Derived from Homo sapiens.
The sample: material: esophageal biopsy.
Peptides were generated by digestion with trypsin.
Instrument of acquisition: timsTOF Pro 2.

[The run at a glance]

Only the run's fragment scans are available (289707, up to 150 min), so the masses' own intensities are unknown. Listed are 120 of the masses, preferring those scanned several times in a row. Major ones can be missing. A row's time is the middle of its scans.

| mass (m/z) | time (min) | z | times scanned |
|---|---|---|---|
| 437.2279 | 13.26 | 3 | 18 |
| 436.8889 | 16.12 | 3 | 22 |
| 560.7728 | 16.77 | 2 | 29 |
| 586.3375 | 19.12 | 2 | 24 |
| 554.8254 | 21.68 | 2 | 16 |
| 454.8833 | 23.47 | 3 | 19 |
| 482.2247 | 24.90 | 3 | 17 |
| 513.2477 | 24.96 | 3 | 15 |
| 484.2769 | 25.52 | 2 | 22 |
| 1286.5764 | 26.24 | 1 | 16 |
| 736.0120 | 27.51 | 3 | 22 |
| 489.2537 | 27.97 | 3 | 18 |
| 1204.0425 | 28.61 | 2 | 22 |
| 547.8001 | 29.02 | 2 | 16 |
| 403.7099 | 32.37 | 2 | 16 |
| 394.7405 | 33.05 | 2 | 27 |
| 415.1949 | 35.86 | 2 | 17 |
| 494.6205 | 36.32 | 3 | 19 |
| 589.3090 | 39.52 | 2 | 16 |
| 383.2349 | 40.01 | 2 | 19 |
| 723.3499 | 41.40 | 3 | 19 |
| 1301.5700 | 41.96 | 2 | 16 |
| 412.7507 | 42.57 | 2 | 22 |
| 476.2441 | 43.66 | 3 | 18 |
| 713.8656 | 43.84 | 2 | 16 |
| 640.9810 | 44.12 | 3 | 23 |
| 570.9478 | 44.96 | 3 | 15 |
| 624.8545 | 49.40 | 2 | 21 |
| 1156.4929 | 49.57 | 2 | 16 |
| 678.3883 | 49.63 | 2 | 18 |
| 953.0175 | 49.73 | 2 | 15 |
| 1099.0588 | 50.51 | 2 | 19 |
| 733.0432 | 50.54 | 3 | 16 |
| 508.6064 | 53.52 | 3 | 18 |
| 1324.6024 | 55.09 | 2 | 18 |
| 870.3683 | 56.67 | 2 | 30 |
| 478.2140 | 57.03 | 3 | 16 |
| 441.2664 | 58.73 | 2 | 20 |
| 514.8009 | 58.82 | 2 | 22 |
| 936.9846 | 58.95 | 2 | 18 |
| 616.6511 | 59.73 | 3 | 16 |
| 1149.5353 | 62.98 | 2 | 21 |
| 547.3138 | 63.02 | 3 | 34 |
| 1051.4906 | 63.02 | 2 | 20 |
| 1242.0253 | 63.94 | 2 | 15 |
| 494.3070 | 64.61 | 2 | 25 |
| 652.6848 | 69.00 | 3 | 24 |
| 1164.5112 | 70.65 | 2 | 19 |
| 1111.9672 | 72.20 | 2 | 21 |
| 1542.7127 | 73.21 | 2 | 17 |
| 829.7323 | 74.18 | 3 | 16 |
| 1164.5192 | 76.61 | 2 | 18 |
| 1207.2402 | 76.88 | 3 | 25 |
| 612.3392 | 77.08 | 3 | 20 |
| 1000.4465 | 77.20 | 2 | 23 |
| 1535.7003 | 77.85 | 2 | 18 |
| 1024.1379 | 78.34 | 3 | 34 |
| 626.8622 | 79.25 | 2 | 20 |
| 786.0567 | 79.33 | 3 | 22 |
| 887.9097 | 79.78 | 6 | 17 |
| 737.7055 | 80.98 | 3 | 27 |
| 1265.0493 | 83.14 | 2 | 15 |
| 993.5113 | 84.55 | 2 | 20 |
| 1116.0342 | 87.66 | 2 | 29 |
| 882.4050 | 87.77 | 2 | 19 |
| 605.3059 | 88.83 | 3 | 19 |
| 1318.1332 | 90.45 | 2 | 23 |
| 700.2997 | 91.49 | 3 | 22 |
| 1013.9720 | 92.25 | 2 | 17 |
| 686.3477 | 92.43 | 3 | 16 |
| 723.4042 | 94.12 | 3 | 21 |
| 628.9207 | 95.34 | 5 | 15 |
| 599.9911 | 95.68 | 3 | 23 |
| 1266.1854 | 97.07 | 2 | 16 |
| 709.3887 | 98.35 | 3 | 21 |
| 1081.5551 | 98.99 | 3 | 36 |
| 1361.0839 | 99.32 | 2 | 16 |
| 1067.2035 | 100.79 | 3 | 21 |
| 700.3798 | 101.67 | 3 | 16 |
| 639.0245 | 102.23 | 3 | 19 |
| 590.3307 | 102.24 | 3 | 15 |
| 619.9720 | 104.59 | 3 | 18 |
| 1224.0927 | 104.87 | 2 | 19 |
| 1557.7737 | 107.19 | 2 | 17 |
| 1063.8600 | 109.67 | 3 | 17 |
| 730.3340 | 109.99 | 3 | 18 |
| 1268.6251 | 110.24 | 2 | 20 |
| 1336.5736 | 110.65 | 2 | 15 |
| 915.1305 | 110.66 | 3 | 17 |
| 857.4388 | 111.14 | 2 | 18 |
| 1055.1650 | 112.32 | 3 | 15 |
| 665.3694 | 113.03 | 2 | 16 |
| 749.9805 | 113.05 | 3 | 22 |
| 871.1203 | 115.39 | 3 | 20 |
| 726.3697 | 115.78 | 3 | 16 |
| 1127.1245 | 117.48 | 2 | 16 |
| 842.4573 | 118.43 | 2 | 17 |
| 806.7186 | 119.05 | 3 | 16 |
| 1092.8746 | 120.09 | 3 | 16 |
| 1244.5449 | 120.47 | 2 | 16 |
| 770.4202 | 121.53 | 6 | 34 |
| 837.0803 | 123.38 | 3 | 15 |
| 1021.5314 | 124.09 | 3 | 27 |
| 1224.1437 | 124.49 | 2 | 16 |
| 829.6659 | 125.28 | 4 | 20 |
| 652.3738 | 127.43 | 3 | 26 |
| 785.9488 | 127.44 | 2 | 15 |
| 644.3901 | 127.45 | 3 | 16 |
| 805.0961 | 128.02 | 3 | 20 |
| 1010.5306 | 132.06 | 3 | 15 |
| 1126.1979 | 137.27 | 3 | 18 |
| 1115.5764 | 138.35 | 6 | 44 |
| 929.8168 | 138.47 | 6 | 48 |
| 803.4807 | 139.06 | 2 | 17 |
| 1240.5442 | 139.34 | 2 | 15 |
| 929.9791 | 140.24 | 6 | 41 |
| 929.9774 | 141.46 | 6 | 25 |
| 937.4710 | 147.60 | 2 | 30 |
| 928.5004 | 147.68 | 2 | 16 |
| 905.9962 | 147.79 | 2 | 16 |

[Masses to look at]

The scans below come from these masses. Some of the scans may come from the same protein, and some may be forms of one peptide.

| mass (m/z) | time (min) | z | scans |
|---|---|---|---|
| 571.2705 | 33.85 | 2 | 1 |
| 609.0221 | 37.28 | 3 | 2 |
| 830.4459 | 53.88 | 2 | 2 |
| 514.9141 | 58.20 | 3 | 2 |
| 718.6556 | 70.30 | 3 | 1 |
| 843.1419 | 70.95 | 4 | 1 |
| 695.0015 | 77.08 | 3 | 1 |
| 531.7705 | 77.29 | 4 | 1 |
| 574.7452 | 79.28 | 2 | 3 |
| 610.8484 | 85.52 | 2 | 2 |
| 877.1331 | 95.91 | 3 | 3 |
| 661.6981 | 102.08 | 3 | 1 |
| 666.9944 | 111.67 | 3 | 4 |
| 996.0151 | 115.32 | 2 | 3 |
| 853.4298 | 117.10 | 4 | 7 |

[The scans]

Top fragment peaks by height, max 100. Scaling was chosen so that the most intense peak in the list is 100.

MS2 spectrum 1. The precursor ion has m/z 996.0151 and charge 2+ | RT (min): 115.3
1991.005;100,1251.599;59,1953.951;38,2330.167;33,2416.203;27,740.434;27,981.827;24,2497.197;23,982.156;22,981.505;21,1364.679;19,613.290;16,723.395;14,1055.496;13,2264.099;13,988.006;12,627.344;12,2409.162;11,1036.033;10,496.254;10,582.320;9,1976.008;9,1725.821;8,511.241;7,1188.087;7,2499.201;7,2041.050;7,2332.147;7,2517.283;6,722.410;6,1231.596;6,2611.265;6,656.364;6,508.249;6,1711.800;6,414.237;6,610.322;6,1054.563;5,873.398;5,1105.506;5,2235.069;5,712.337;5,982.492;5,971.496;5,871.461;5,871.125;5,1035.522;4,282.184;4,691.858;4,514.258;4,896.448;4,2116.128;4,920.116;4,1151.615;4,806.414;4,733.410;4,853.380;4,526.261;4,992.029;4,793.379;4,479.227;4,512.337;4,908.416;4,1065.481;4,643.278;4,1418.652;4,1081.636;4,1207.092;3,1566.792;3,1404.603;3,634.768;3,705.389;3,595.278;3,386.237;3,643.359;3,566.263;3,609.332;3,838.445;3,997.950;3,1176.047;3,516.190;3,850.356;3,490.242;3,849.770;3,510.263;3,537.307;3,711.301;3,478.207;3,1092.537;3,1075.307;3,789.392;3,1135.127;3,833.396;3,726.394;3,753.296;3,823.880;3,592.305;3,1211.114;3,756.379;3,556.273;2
Fragment annotation: 566.263 (y_4), 793.379 (y_6 +NL), 908.416 (y_7 +D), 1055.496 (y_8 +F), 1251.599 (y_10 +PV), 1364.679 (y_11 +L), 789.392 (y_13²⁺ +NV), 414.237 (b_4), 627.344 (b_6 +NV), 740.434 (b_7 +L), 282.184 (b_3-H2O), 510.263 (b_5-H2O), 511.241 (b_5-NH3), 609.332 (b_6-H2O), 610.322 (b_6-NH3), 722.410 (b_7-H2O), 723.395 (b_7-NH3), 386.237 (a_4)
Candidates:
#1 ISVNNVLPVFDNLM[Dioxidation]QQK, 40%
#2 another sequence or form, 60%

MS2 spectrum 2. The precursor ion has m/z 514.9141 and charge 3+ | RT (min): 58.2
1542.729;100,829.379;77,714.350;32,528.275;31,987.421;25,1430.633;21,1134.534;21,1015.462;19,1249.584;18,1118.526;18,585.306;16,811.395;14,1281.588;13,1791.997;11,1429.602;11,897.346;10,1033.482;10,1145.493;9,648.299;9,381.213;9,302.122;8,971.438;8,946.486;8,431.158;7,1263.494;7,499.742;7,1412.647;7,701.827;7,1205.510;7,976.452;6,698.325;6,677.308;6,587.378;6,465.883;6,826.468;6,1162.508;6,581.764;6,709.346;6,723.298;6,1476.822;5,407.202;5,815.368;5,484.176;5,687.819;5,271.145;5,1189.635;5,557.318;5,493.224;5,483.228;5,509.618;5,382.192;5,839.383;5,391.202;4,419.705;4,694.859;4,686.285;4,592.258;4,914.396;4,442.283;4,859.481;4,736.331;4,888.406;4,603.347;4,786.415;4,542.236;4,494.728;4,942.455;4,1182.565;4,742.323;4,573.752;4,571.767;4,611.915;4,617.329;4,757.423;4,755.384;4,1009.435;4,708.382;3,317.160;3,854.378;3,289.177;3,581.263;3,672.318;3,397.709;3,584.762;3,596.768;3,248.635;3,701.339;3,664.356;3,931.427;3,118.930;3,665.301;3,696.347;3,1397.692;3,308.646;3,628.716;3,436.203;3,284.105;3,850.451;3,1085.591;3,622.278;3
Fragment annotation: 381.213 (y_3 +FSK), 528.275 (y_4 +F), 271.145 (b_2 +NR), 585.306 (b_5 +KDA), 714.350 (b_6 +E), 829.379 (b_7 +D), 1015.462 (b_8 +W), 1162.508 (b_9 +F), 581.764 (b_9²⁺), 248.635 (b_4-H2O²⁺), 696.347 (b_6-H2O), 1145.493 (b_9-NH3), 1134.534 (a_9), 1542.729 (p)
Candidates:
#1 NRKDAEDWFFSK, 90%

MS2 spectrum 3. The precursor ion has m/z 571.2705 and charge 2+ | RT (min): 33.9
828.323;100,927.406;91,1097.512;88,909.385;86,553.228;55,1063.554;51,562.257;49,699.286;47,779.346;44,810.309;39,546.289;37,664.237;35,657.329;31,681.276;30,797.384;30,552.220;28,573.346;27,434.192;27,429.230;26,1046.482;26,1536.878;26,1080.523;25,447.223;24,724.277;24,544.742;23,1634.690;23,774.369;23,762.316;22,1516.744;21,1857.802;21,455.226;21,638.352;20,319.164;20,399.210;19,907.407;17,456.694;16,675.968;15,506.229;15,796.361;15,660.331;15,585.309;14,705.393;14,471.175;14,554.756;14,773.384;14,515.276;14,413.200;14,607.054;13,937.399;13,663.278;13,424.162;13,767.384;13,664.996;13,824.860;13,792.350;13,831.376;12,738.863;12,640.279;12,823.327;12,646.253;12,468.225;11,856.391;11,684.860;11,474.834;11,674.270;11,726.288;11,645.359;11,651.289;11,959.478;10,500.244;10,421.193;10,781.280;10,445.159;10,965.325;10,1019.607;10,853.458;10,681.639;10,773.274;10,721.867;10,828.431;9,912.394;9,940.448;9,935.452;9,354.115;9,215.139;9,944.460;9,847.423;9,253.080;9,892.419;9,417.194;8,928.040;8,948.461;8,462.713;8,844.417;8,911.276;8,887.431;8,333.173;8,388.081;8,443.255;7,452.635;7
Fragment annotation: 319.164 (y_3 +DGK), 447.223 (y_4 +Q), 546.289 (y_5 +V), 699.286 (y_6 +E[Cation:Al]), 828.323 (y_7 +E), 927.406 (y_8 +V), 215.139 (b_2 +TI), 443.255 (b_4 +VE), 681.276 (y_6-H2O), 810.309 (y_7-H2O), 909.385 (y_8-H2O), 562.257 (p-H2O²⁺)
Candidates:
#1 TIVEEVQDGK and an aluminium ion in place of three protons (+23.958 Da), position not fixed by the fragments, 90%

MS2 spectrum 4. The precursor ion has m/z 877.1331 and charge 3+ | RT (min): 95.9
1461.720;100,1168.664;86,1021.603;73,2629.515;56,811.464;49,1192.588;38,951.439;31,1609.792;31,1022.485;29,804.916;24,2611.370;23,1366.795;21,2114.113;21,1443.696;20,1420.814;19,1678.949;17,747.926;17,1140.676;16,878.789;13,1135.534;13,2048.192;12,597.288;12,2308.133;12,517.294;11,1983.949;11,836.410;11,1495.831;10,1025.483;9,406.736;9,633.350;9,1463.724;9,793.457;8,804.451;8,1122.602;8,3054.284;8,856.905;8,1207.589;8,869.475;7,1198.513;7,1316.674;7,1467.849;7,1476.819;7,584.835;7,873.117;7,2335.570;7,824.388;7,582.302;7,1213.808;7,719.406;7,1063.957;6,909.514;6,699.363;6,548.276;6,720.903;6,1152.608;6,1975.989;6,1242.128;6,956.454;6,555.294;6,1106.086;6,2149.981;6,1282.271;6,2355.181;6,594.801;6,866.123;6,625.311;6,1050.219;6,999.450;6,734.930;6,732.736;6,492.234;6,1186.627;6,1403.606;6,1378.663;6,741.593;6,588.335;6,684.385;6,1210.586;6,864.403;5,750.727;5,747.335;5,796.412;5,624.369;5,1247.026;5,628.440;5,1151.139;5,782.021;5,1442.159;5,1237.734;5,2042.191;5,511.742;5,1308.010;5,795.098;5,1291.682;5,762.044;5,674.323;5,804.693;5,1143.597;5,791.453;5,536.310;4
Fragment annotation: 517.294 (y_4), 588.335 (y_5 +A), 836.410 (y_7 +M[Oxidation]T), 951.439 (y_8 +D), 1022.485 (y_9 +A), 511.742 (y_9²⁺), 1192.588 (y_11 +GL), 1461.720 (y_14 +PTA), 804.916 (y_15²⁺ +F), 811.464 (b_8), 1021.603 (b_10 +PL), 1168.664 (b_11 +F), 584.835 (b_11²⁺), 1366.795 (b_13 +PT), 719.406 (b_14²⁺ +A), 747.926 (b_15²⁺ +G), 804.451 (b_16²⁺ +L), 1678.949 (b_17 +A), 2355.181 (b_23), 1242.128 (b_24²⁺ +Q), 674.323 (y_13-NH3²⁺), 1443.696 (y_14-H2O), 793.457 (b_8-H2O), 624.369 (b_12-H2O²⁺), 1476.819 (b_15-H2O), 1140.676 (a_11)
Candidates:
#1 KLPVSSAQPLFPTAGLADM[Oxidation]TAELQK, 99%

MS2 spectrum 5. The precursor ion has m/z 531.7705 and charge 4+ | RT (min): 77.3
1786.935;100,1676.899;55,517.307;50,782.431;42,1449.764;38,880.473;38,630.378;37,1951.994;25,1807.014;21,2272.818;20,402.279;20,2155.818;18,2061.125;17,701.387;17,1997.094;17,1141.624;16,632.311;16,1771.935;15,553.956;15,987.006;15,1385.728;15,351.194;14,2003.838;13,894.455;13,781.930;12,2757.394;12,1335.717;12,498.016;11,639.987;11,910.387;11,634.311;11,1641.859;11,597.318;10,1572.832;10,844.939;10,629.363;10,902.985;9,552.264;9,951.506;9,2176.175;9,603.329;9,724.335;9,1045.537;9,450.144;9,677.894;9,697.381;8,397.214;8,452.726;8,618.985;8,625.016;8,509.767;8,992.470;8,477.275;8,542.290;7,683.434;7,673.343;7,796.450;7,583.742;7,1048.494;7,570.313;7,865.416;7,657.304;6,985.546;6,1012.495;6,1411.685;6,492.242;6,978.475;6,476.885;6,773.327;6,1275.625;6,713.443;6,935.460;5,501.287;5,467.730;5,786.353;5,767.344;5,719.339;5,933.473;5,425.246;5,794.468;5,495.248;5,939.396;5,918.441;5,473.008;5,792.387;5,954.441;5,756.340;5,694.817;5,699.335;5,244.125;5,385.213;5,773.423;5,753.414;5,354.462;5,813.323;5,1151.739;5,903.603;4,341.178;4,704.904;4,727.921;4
Fragment annotation: 402.279 (y_3 +KVR), 517.307 (y_4 +D), 630.378 (y_5 +L), 880.473 (y_7 +SY), 951.506 (y_8 +A), 1335.717 (y_11 +DRL), 1449.764 (y_12 +N), 781.930 (y_13²⁺ +L), 1676.899 (y_14 +N), 902.985 (y_15²⁺ +Q), 1951.994 (y_16 +M[Oxidation]), 773.423 (y_13-NH3²⁺), 1786.935 (y_15-H2O), 894.455 (y_15-NH3²⁺), 657.304 (b_6-H2O)
Candidates:
#1 ATM[Oxidation]QNLNDRLASYLDKVR, 99%

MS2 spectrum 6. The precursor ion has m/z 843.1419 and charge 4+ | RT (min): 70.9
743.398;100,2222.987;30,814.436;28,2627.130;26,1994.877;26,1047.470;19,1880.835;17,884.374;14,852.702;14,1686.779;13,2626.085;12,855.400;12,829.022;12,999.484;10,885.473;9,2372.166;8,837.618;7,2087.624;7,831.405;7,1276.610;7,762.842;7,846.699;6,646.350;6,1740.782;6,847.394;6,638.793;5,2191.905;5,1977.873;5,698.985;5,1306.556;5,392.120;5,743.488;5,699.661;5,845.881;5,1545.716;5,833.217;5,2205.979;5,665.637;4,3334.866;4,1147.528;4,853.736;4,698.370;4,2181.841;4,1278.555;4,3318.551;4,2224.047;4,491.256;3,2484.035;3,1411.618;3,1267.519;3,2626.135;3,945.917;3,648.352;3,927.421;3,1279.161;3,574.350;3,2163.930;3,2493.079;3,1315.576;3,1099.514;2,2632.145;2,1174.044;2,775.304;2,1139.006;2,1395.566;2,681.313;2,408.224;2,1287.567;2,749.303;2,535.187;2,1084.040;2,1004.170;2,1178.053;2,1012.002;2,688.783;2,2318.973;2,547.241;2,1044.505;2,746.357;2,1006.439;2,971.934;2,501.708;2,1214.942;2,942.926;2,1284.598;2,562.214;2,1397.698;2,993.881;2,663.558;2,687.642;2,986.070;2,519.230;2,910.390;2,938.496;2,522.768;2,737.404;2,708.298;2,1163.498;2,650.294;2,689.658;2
Fragment annotation: 646.350 (y_6), 743.398 (y_7 +P), 814.436 (y_8 +A), 885.473 (y_9 +A), 1147.528 (y_11 +M[Oxidation]D), 638.793 (y_12²⁺ +E), 762.842 (b_13²⁺), 884.374 (b_16²⁺ +GGE), 1880.835 (b_17 +I), 1994.877 (b_18 +N), 665.637 (b_18³⁺), 1047.470 (b_19²⁺ +V), 2222.987 (b_20 +E), 829.022 (b_22³⁺ +M[Oxidation]D), 1278.555 (b_23²⁺ +A), 852.702 (b_23³⁺), 2627.130 (b_24 +A), 1977.873 (b_18-NH3), 2205.979 (b_20-NH3), 1545.716 (b_29-H2O²⁺)
Candidates:
#1 NHEEEM[Oxidation]NALRGQVGGEINVEM[Oxidation]DAAPGVDLSR, 90%

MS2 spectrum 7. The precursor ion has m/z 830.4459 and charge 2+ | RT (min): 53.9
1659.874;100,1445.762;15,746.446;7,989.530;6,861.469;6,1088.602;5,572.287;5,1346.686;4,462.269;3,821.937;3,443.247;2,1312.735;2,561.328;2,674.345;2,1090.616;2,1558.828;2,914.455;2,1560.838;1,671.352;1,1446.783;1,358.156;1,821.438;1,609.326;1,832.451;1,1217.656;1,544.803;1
Compared with scan 3, the neutral mass is about 518.35 Da heavier. Shared peaks include scan 3's b_4. Shifted by that mass: scan 3's y_6 to 1217.656 (y_11 here), y_7 to 1346.686 (y_12 here), y_8 to 1445.762 (y_13 here).
Fragment annotation: 462.269 (y_4), 561.328 (y_5 +V), 746.446 (y_7 +GK), 861.469 (y_8 +D), 989.530 (y_9 +Q), 1088.602 (y_10 +V), 544.803 (y_10²⁺), 1217.656 (y_11 +E), 609.326 (y_11²⁺), 1346.686 (y_12 +E), 1445.762 (y_13 +V), 1558.828 (y_14 +I), 443.247 (b_4), 572.287 (b_5 +E), 671.352 (b_6 +V), 914.455 (b_8 +QD), 821.438 (p-H2O²⁺), 821.937 (p-NH3²⁺), 1659.874 (p), 358.156 (internal VEE)
Candidates:
#1 TIVEEVQDGKVISSR, 99%

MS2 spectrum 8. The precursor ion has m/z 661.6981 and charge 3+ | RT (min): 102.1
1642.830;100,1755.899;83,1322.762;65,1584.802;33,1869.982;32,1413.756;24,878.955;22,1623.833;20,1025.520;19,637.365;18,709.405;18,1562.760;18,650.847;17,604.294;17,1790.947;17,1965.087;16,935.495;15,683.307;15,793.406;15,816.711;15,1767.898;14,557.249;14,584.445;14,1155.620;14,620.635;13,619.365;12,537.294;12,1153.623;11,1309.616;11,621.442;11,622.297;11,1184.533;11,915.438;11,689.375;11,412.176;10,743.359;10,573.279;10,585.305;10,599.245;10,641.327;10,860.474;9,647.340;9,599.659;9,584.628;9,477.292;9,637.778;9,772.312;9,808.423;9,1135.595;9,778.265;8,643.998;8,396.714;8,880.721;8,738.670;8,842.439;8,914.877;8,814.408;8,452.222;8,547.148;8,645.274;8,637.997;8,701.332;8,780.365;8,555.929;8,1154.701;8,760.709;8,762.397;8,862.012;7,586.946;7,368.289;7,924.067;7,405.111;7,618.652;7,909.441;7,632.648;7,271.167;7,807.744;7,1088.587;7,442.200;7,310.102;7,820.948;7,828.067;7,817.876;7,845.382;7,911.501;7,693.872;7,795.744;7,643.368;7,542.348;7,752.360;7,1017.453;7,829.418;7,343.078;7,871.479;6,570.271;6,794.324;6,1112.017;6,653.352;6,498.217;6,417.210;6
Fragment annotation: 637.365 (y_5), 1025.520 (y_9), 1153.623 (y_10 +K), 1413.756 (y_12 +FI), 793.406 (y_14²⁺ +GD), 1642.830 (y_15 +G), 1755.899 (y_16 +L), 1869.982 (y_17 +N), 935.495 (y_17²⁺), 619.365 (y_5-H2O), 396.714 (y_7-NH3²⁺), 1135.595 (y_10-H2O), 1790.947 (b_17-H2O)
Candidates:
#1 LNLGGDFIKESTATTFLR, 90%

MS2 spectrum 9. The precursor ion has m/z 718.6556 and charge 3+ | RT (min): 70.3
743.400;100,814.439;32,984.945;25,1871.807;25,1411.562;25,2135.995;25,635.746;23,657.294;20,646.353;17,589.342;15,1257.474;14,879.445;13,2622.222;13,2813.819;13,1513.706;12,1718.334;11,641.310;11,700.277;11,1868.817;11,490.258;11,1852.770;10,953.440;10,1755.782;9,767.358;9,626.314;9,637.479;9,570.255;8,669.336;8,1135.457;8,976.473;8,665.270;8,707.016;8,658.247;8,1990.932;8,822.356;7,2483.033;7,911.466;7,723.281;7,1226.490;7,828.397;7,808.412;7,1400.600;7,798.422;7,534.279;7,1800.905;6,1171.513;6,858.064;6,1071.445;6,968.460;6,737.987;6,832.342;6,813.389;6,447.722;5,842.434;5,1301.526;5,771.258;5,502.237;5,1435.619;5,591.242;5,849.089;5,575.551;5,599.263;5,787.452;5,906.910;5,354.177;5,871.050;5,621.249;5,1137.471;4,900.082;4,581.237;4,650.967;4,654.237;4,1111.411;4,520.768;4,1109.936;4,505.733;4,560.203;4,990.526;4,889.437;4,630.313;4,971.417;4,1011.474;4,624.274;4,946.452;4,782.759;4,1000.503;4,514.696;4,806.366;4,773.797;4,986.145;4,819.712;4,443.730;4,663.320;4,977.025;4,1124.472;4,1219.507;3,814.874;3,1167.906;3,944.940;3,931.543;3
Fragment annotation: 490.258 (y_4), 589.342 (y_5 +V), 646.353 (y_6 +G), 743.400 (y_7 +P), 814.439 (y_8 +A), 1000.503 (y_10 +DA), 1755.782 (y_16), 906.910 (y_17²⁺ +G), 984.945 (y_19²⁺ +VG), 1411.562 (b_14), 1852.770 (y_18-NH3)
Candidates:
#1 GQVGGEINVEM[Oxidation]DAAPGVDLSR, carrying an aluminium ion in place of three protons (+23.958 Da) at an undetermined site, 40%
#2 another sequence or form, 60%

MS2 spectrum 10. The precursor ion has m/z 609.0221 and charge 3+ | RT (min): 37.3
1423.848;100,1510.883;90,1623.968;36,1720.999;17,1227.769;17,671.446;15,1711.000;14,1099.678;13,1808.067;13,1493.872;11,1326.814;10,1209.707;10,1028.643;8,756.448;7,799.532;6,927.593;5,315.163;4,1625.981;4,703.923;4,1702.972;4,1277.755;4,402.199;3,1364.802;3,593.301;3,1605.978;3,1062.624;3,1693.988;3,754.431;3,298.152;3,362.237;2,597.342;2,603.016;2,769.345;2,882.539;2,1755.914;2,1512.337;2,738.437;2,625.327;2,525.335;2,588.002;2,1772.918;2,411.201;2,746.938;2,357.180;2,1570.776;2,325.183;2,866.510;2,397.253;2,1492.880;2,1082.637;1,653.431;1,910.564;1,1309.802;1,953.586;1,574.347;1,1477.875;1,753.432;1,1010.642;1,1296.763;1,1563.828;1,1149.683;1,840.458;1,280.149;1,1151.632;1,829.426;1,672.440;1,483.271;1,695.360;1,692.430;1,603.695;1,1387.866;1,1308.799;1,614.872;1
Fragment annotation: 362.237 (y_3 +SKK), 671.446 (y_6 +PLV), 799.532 (y_7 +K), 927.593 (y_8 +Q), 1028.643 (y_9 +T), 1099.678 (y_10 +A), 1326.814 (y_12 +VQ), 1423.848 (y_13 +P), 1510.883 (y_14 +S), 1623.968 (y_15 +L), 1711.000 (y_16 +S), 315.163 (b_3 +NSL), 402.199 (b_4 +S), 653.431 (y_6-H2O), 910.564 (y_8-NH3), 1010.642 (y_9-H2O), 1082.637 (y_10-NH3), 1209.707 (y_11-H2O), 1308.799 (y_12-H2O), 1309.802 (y_12-NH3), 703.923 (y_13-NH3²⁺), 1492.880 (y_14-H2O), 1493.872 (y_14-NH3), 746.938 (y_14-H2O²⁺), 1605.978 (y_15-H2O), 1693.988 (y_16-NH3), 603.016 (p-H2O³⁺), 325.183 (internal PVQ), 525.335 (internal PLVSK), 625.327 (internal PVQATQ)
Candidates:
#1 NSLSPVQATQKPLVSKK, 99%

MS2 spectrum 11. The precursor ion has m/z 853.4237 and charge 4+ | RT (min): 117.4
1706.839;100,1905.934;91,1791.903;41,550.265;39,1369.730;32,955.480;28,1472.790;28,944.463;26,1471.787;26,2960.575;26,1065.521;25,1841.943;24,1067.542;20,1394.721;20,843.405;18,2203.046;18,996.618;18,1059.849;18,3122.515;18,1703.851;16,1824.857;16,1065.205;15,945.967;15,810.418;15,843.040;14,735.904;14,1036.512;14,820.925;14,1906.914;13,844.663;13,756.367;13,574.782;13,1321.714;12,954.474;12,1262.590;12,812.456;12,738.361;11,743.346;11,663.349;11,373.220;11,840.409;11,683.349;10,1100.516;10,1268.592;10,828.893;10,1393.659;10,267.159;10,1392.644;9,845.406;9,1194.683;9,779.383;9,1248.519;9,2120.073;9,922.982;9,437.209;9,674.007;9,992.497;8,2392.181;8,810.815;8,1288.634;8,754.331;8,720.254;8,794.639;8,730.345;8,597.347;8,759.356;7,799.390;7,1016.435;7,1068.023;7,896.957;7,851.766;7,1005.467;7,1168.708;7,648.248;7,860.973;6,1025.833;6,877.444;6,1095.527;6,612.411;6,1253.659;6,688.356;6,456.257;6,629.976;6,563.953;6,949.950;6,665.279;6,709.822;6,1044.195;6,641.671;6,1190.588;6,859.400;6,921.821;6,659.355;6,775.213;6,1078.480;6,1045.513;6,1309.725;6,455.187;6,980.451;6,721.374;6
Fragment annotation: 1369.730 (y_13), 735.904 (y_14²⁺ +T), 1791.903 (y_17 +SSM[Oxidation]), 1905.934 (y_18 +N), 1067.542 (y_20²⁺ +DI), 2392.181 (y_22 +EE), 954.474 (y_26³⁺), 550.265 (b_5), 663.349 (b_6 +I), 1392.644 (b_12), 810.418 (b_14²⁺ +IN), 1706.839 (b_15 +S), 1078.480 (b_19²⁺), 1841.943 (y_18-CH4SO), 944.463 (y_18-H2O²⁺), 845.406 (b_15-NH3²⁺), 1393.659 (b_12+i)
Candidates:
#1 AFAM[Oxidation]IIDKLEEDINSSM[Oxidation]TNSTAASRPPVTLR, 90%

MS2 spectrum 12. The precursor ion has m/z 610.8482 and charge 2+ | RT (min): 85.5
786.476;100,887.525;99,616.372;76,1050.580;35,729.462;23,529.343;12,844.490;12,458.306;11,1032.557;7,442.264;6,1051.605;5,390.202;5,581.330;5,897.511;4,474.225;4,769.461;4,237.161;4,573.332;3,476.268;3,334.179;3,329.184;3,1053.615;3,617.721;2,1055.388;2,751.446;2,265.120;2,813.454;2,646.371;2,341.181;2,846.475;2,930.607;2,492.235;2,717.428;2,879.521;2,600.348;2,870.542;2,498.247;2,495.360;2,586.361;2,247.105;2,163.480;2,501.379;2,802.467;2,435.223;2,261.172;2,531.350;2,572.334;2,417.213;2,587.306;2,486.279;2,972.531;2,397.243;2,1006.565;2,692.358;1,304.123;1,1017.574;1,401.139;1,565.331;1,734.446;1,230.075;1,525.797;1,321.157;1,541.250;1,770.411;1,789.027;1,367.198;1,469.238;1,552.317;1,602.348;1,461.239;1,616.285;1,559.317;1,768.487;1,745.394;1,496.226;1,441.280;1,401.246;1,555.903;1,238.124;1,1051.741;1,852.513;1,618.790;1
Fragment annotation: 458.306 (y_4), 529.343 (y_5 +A), 616.372 (y_6 +S), 729.462 (y_7 +L), 786.476 (y_8 +G), 887.525 (y_9 +T), 1050.580 (y_10 +Y), 525.797 (y_10²⁺), 334.179 (b_3 +GIY), 435.223 (b_4 +T), 492.235 (b_5 +G), 692.358 (b_7 +LS), 441.280 (y_4-NH3), 769.461 (y_8-NH3), 573.332 (y_11-H2O²⁺), 417.213 (b_4-H2O), 474.225 (b_5-H2O), 587.306 (b_6-H2O), 745.394 (b_8-H2O), 602.348 (p-NH3²⁺)
Candidates:
#1 GIYTGLSAGLLR, 99%

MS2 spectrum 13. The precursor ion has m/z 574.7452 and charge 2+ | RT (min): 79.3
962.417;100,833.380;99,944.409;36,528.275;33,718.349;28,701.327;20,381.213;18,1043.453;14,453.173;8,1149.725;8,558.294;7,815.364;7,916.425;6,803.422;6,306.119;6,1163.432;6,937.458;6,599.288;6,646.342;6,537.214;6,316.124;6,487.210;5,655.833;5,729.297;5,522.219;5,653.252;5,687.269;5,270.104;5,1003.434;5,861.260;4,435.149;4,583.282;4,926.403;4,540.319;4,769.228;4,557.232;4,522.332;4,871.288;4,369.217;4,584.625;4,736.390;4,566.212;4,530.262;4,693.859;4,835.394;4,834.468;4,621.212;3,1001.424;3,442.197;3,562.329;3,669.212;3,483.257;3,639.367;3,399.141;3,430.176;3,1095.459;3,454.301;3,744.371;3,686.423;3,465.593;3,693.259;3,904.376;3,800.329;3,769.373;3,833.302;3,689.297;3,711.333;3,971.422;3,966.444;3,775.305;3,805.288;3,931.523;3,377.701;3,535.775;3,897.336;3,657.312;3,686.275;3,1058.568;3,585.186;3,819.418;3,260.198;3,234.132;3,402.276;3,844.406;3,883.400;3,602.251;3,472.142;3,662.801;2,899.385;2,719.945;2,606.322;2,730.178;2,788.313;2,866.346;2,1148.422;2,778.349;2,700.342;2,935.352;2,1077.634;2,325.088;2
Compared with scan 2, the neutral mass is about 394.24 Da lighter. Recurring here: that scan's y_3 and y_4. Shifted by that mass: that scan's b_8 to 621.212 (b_5 here).
Fragment annotation: 381.213 (y_3 +FSK), 528.275 (y_4 +F), 718.349 (y_5 +W[Trp->Kynurenin]), 833.380 (y_6 +D), 962.417 (y_7 +E), 621.212 (b_5), 700.342 (y_5-H2O), 701.327 (y_5-NH3), 815.364 (y_6-H2O), 944.409 (y_7-H2O), 897.336 (b_7-H2O), 435.149 (internal EDW[Trp->Kynurenin]), 453.173 (internal DW[Trp->Kynurenin]F)
Candidates:
#1 DAEDW[Trp->Kynurenin]FFSK, 90%

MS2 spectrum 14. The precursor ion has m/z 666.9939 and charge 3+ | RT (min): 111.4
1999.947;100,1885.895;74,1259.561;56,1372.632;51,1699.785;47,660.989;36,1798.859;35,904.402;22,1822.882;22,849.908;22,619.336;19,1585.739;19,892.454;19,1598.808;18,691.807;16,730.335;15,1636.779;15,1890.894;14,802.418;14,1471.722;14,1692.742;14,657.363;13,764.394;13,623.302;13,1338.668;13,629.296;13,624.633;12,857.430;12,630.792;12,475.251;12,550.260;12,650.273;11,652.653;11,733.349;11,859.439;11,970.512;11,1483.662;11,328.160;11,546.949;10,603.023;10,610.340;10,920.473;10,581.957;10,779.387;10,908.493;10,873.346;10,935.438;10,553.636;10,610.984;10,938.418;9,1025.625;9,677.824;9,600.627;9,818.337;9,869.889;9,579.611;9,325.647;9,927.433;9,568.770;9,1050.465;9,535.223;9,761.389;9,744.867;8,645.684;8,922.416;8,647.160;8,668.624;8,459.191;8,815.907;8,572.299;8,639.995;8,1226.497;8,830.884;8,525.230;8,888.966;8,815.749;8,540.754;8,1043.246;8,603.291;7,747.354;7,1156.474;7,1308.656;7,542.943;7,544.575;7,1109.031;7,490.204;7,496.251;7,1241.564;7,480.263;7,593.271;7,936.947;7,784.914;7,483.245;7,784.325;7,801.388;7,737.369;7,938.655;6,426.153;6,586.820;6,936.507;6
Fragment annotation: 550.260 (y_4), 1259.561 (y_10), 1372.632 (y_11 +L), 1471.722 (y_12 +V), 1585.739 (y_13 +N), 1699.785 (y_14 +N), 1798.859 (y_15 +V), 1885.895 (y_16 +S), 1241.564 (y_10-H2O), 677.824 (y_11-H2O²⁺), 660.989 (p-H2O³⁺), 328.160 (internal VNN)
Candidates:
#1 ISVNNVLPVFDNLM[Oxidation]QQK and an aluminium ion in place of three protons (+23.958 Da), position not fixed by the fragments, 85%
#2 ISVNNVLP[Oxidation]VFDNLMQQK with an aluminium ion in place of three protons (+23.958 Da) (unlocalised), 5%

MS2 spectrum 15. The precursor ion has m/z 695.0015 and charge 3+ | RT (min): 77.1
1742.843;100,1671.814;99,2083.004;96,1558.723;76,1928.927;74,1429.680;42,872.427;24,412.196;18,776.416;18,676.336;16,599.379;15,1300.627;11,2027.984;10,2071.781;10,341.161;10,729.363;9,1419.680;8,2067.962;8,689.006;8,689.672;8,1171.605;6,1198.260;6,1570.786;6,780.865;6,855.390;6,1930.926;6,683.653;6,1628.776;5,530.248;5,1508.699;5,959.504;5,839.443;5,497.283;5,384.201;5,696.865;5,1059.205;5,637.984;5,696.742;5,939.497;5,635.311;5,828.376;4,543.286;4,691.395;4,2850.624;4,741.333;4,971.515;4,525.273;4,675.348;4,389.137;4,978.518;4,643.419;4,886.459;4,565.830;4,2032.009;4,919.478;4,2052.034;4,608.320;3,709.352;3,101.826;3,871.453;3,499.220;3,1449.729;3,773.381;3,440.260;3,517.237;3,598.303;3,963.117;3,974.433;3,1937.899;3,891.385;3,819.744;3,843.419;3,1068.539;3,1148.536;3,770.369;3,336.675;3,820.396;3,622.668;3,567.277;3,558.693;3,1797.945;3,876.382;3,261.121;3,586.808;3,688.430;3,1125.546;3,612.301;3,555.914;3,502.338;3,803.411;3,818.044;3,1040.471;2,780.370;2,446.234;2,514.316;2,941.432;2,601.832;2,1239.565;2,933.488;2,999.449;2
Fragment annotation: 530.248 (y_4), 872.427 (y_7 +GRE), 1171.605 (y_10 +SLV), 1300.627 (y_11 +E), 1429.680 (y_12 +E), 1558.723 (y_13 +E), 1671.814 (y_14 +L), 1742.843 (y_15 +A), 1928.927 (y_16 +W), 341.161 (b_3 +GPW), 412.196 (b_4 +A), 525.273 (b_5 +L), 999.449 (b_9), 855.390 (y_7-NH3), 384.201 (a_4), 497.283 (a_5), 689.006 (p-H2O³⁺), 2083.004 (p)
Candidates:
#1 GPWALEEESLVGREPEER, 99%

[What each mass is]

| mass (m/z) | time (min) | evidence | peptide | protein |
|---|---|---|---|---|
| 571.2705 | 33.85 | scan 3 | TIVEEVQDGK + an aluminium ion in place of three protons (+23.958 Da) (site open) | KRT17 (or a close relative), a contaminant |
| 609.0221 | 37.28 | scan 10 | NSLSPVQATQKPLVSKK | LAD1 |
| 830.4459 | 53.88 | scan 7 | TIVEEVQDGKVISSR | KRT17 (or a close relative), a contaminant |
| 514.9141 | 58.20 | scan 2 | NRKDAEDWFFSK | KRT17 (or a close relative), a contaminant |
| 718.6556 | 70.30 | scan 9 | GQVGGEINVEM[Oxidation]DAAPGVDLSR and an aluminium ion in place of three protons (+23.958 Da), position not fixed by the fragments (only a guess) | KRT17 (or a close relative), a contaminant, if the peptide is right |
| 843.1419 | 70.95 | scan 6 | NHEEEM[Oxidation]NALRGQVGGEINVEM[Oxidation]DAAPGVDLSR | KRT17 (or a close relative), a contaminant |
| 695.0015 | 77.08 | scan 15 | GPWALEEESLVGREPEER | LAD1 |
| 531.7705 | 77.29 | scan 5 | ATM[Oxidation]QNLNDRLASYLDKVR | KRT17 (or a close relative), a contaminant |
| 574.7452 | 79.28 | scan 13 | DAEDW[Trp->Kynurenin]FFSK | KRT17 (or a close relative), a contaminant |
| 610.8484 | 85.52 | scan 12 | GIYTGLSAGLLR | SLC25A11 |
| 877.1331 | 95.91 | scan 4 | KLPVSSAQPLFPTAGLADM[Oxidation]TAELQK | STAP2 |
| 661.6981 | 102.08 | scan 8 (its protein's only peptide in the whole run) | LNLGGDFIKESTATTFLR | YIPF4 (rests on one peptide) |
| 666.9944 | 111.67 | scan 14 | ISVNNVLPVFDNLM[Oxidation]QQK + an aluminium ion in place of three protons (+23.958 Da) (site open) (site uncertain) | CTSD |
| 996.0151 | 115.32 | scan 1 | ISVNNVLPVFDNLM[Dioxidation]QQK (only a guess) | CTSD, if the peptide is right |
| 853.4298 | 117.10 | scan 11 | AFAM[Oxidation]IIDKLEEDINSSM[Oxidation]TNSTAASRPPVTLR | PCBP1 |

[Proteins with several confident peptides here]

- Scans 2, 3, 5, 6, 7 and 13: 6 peptides of Keratin, type I cytoskeletal 17 (KRT17, Q04695), a common contaminant. These scans cover residues 86-103, 221-251, 267-278 and 410-424 of its 432 residues. Scan 9 may belong here too.
- Scans 10 and 15: 2 peptides of Ladinin-1 (LAD1, O00515). These scans cover residues 120-136 and 152-169 of its 517 residues.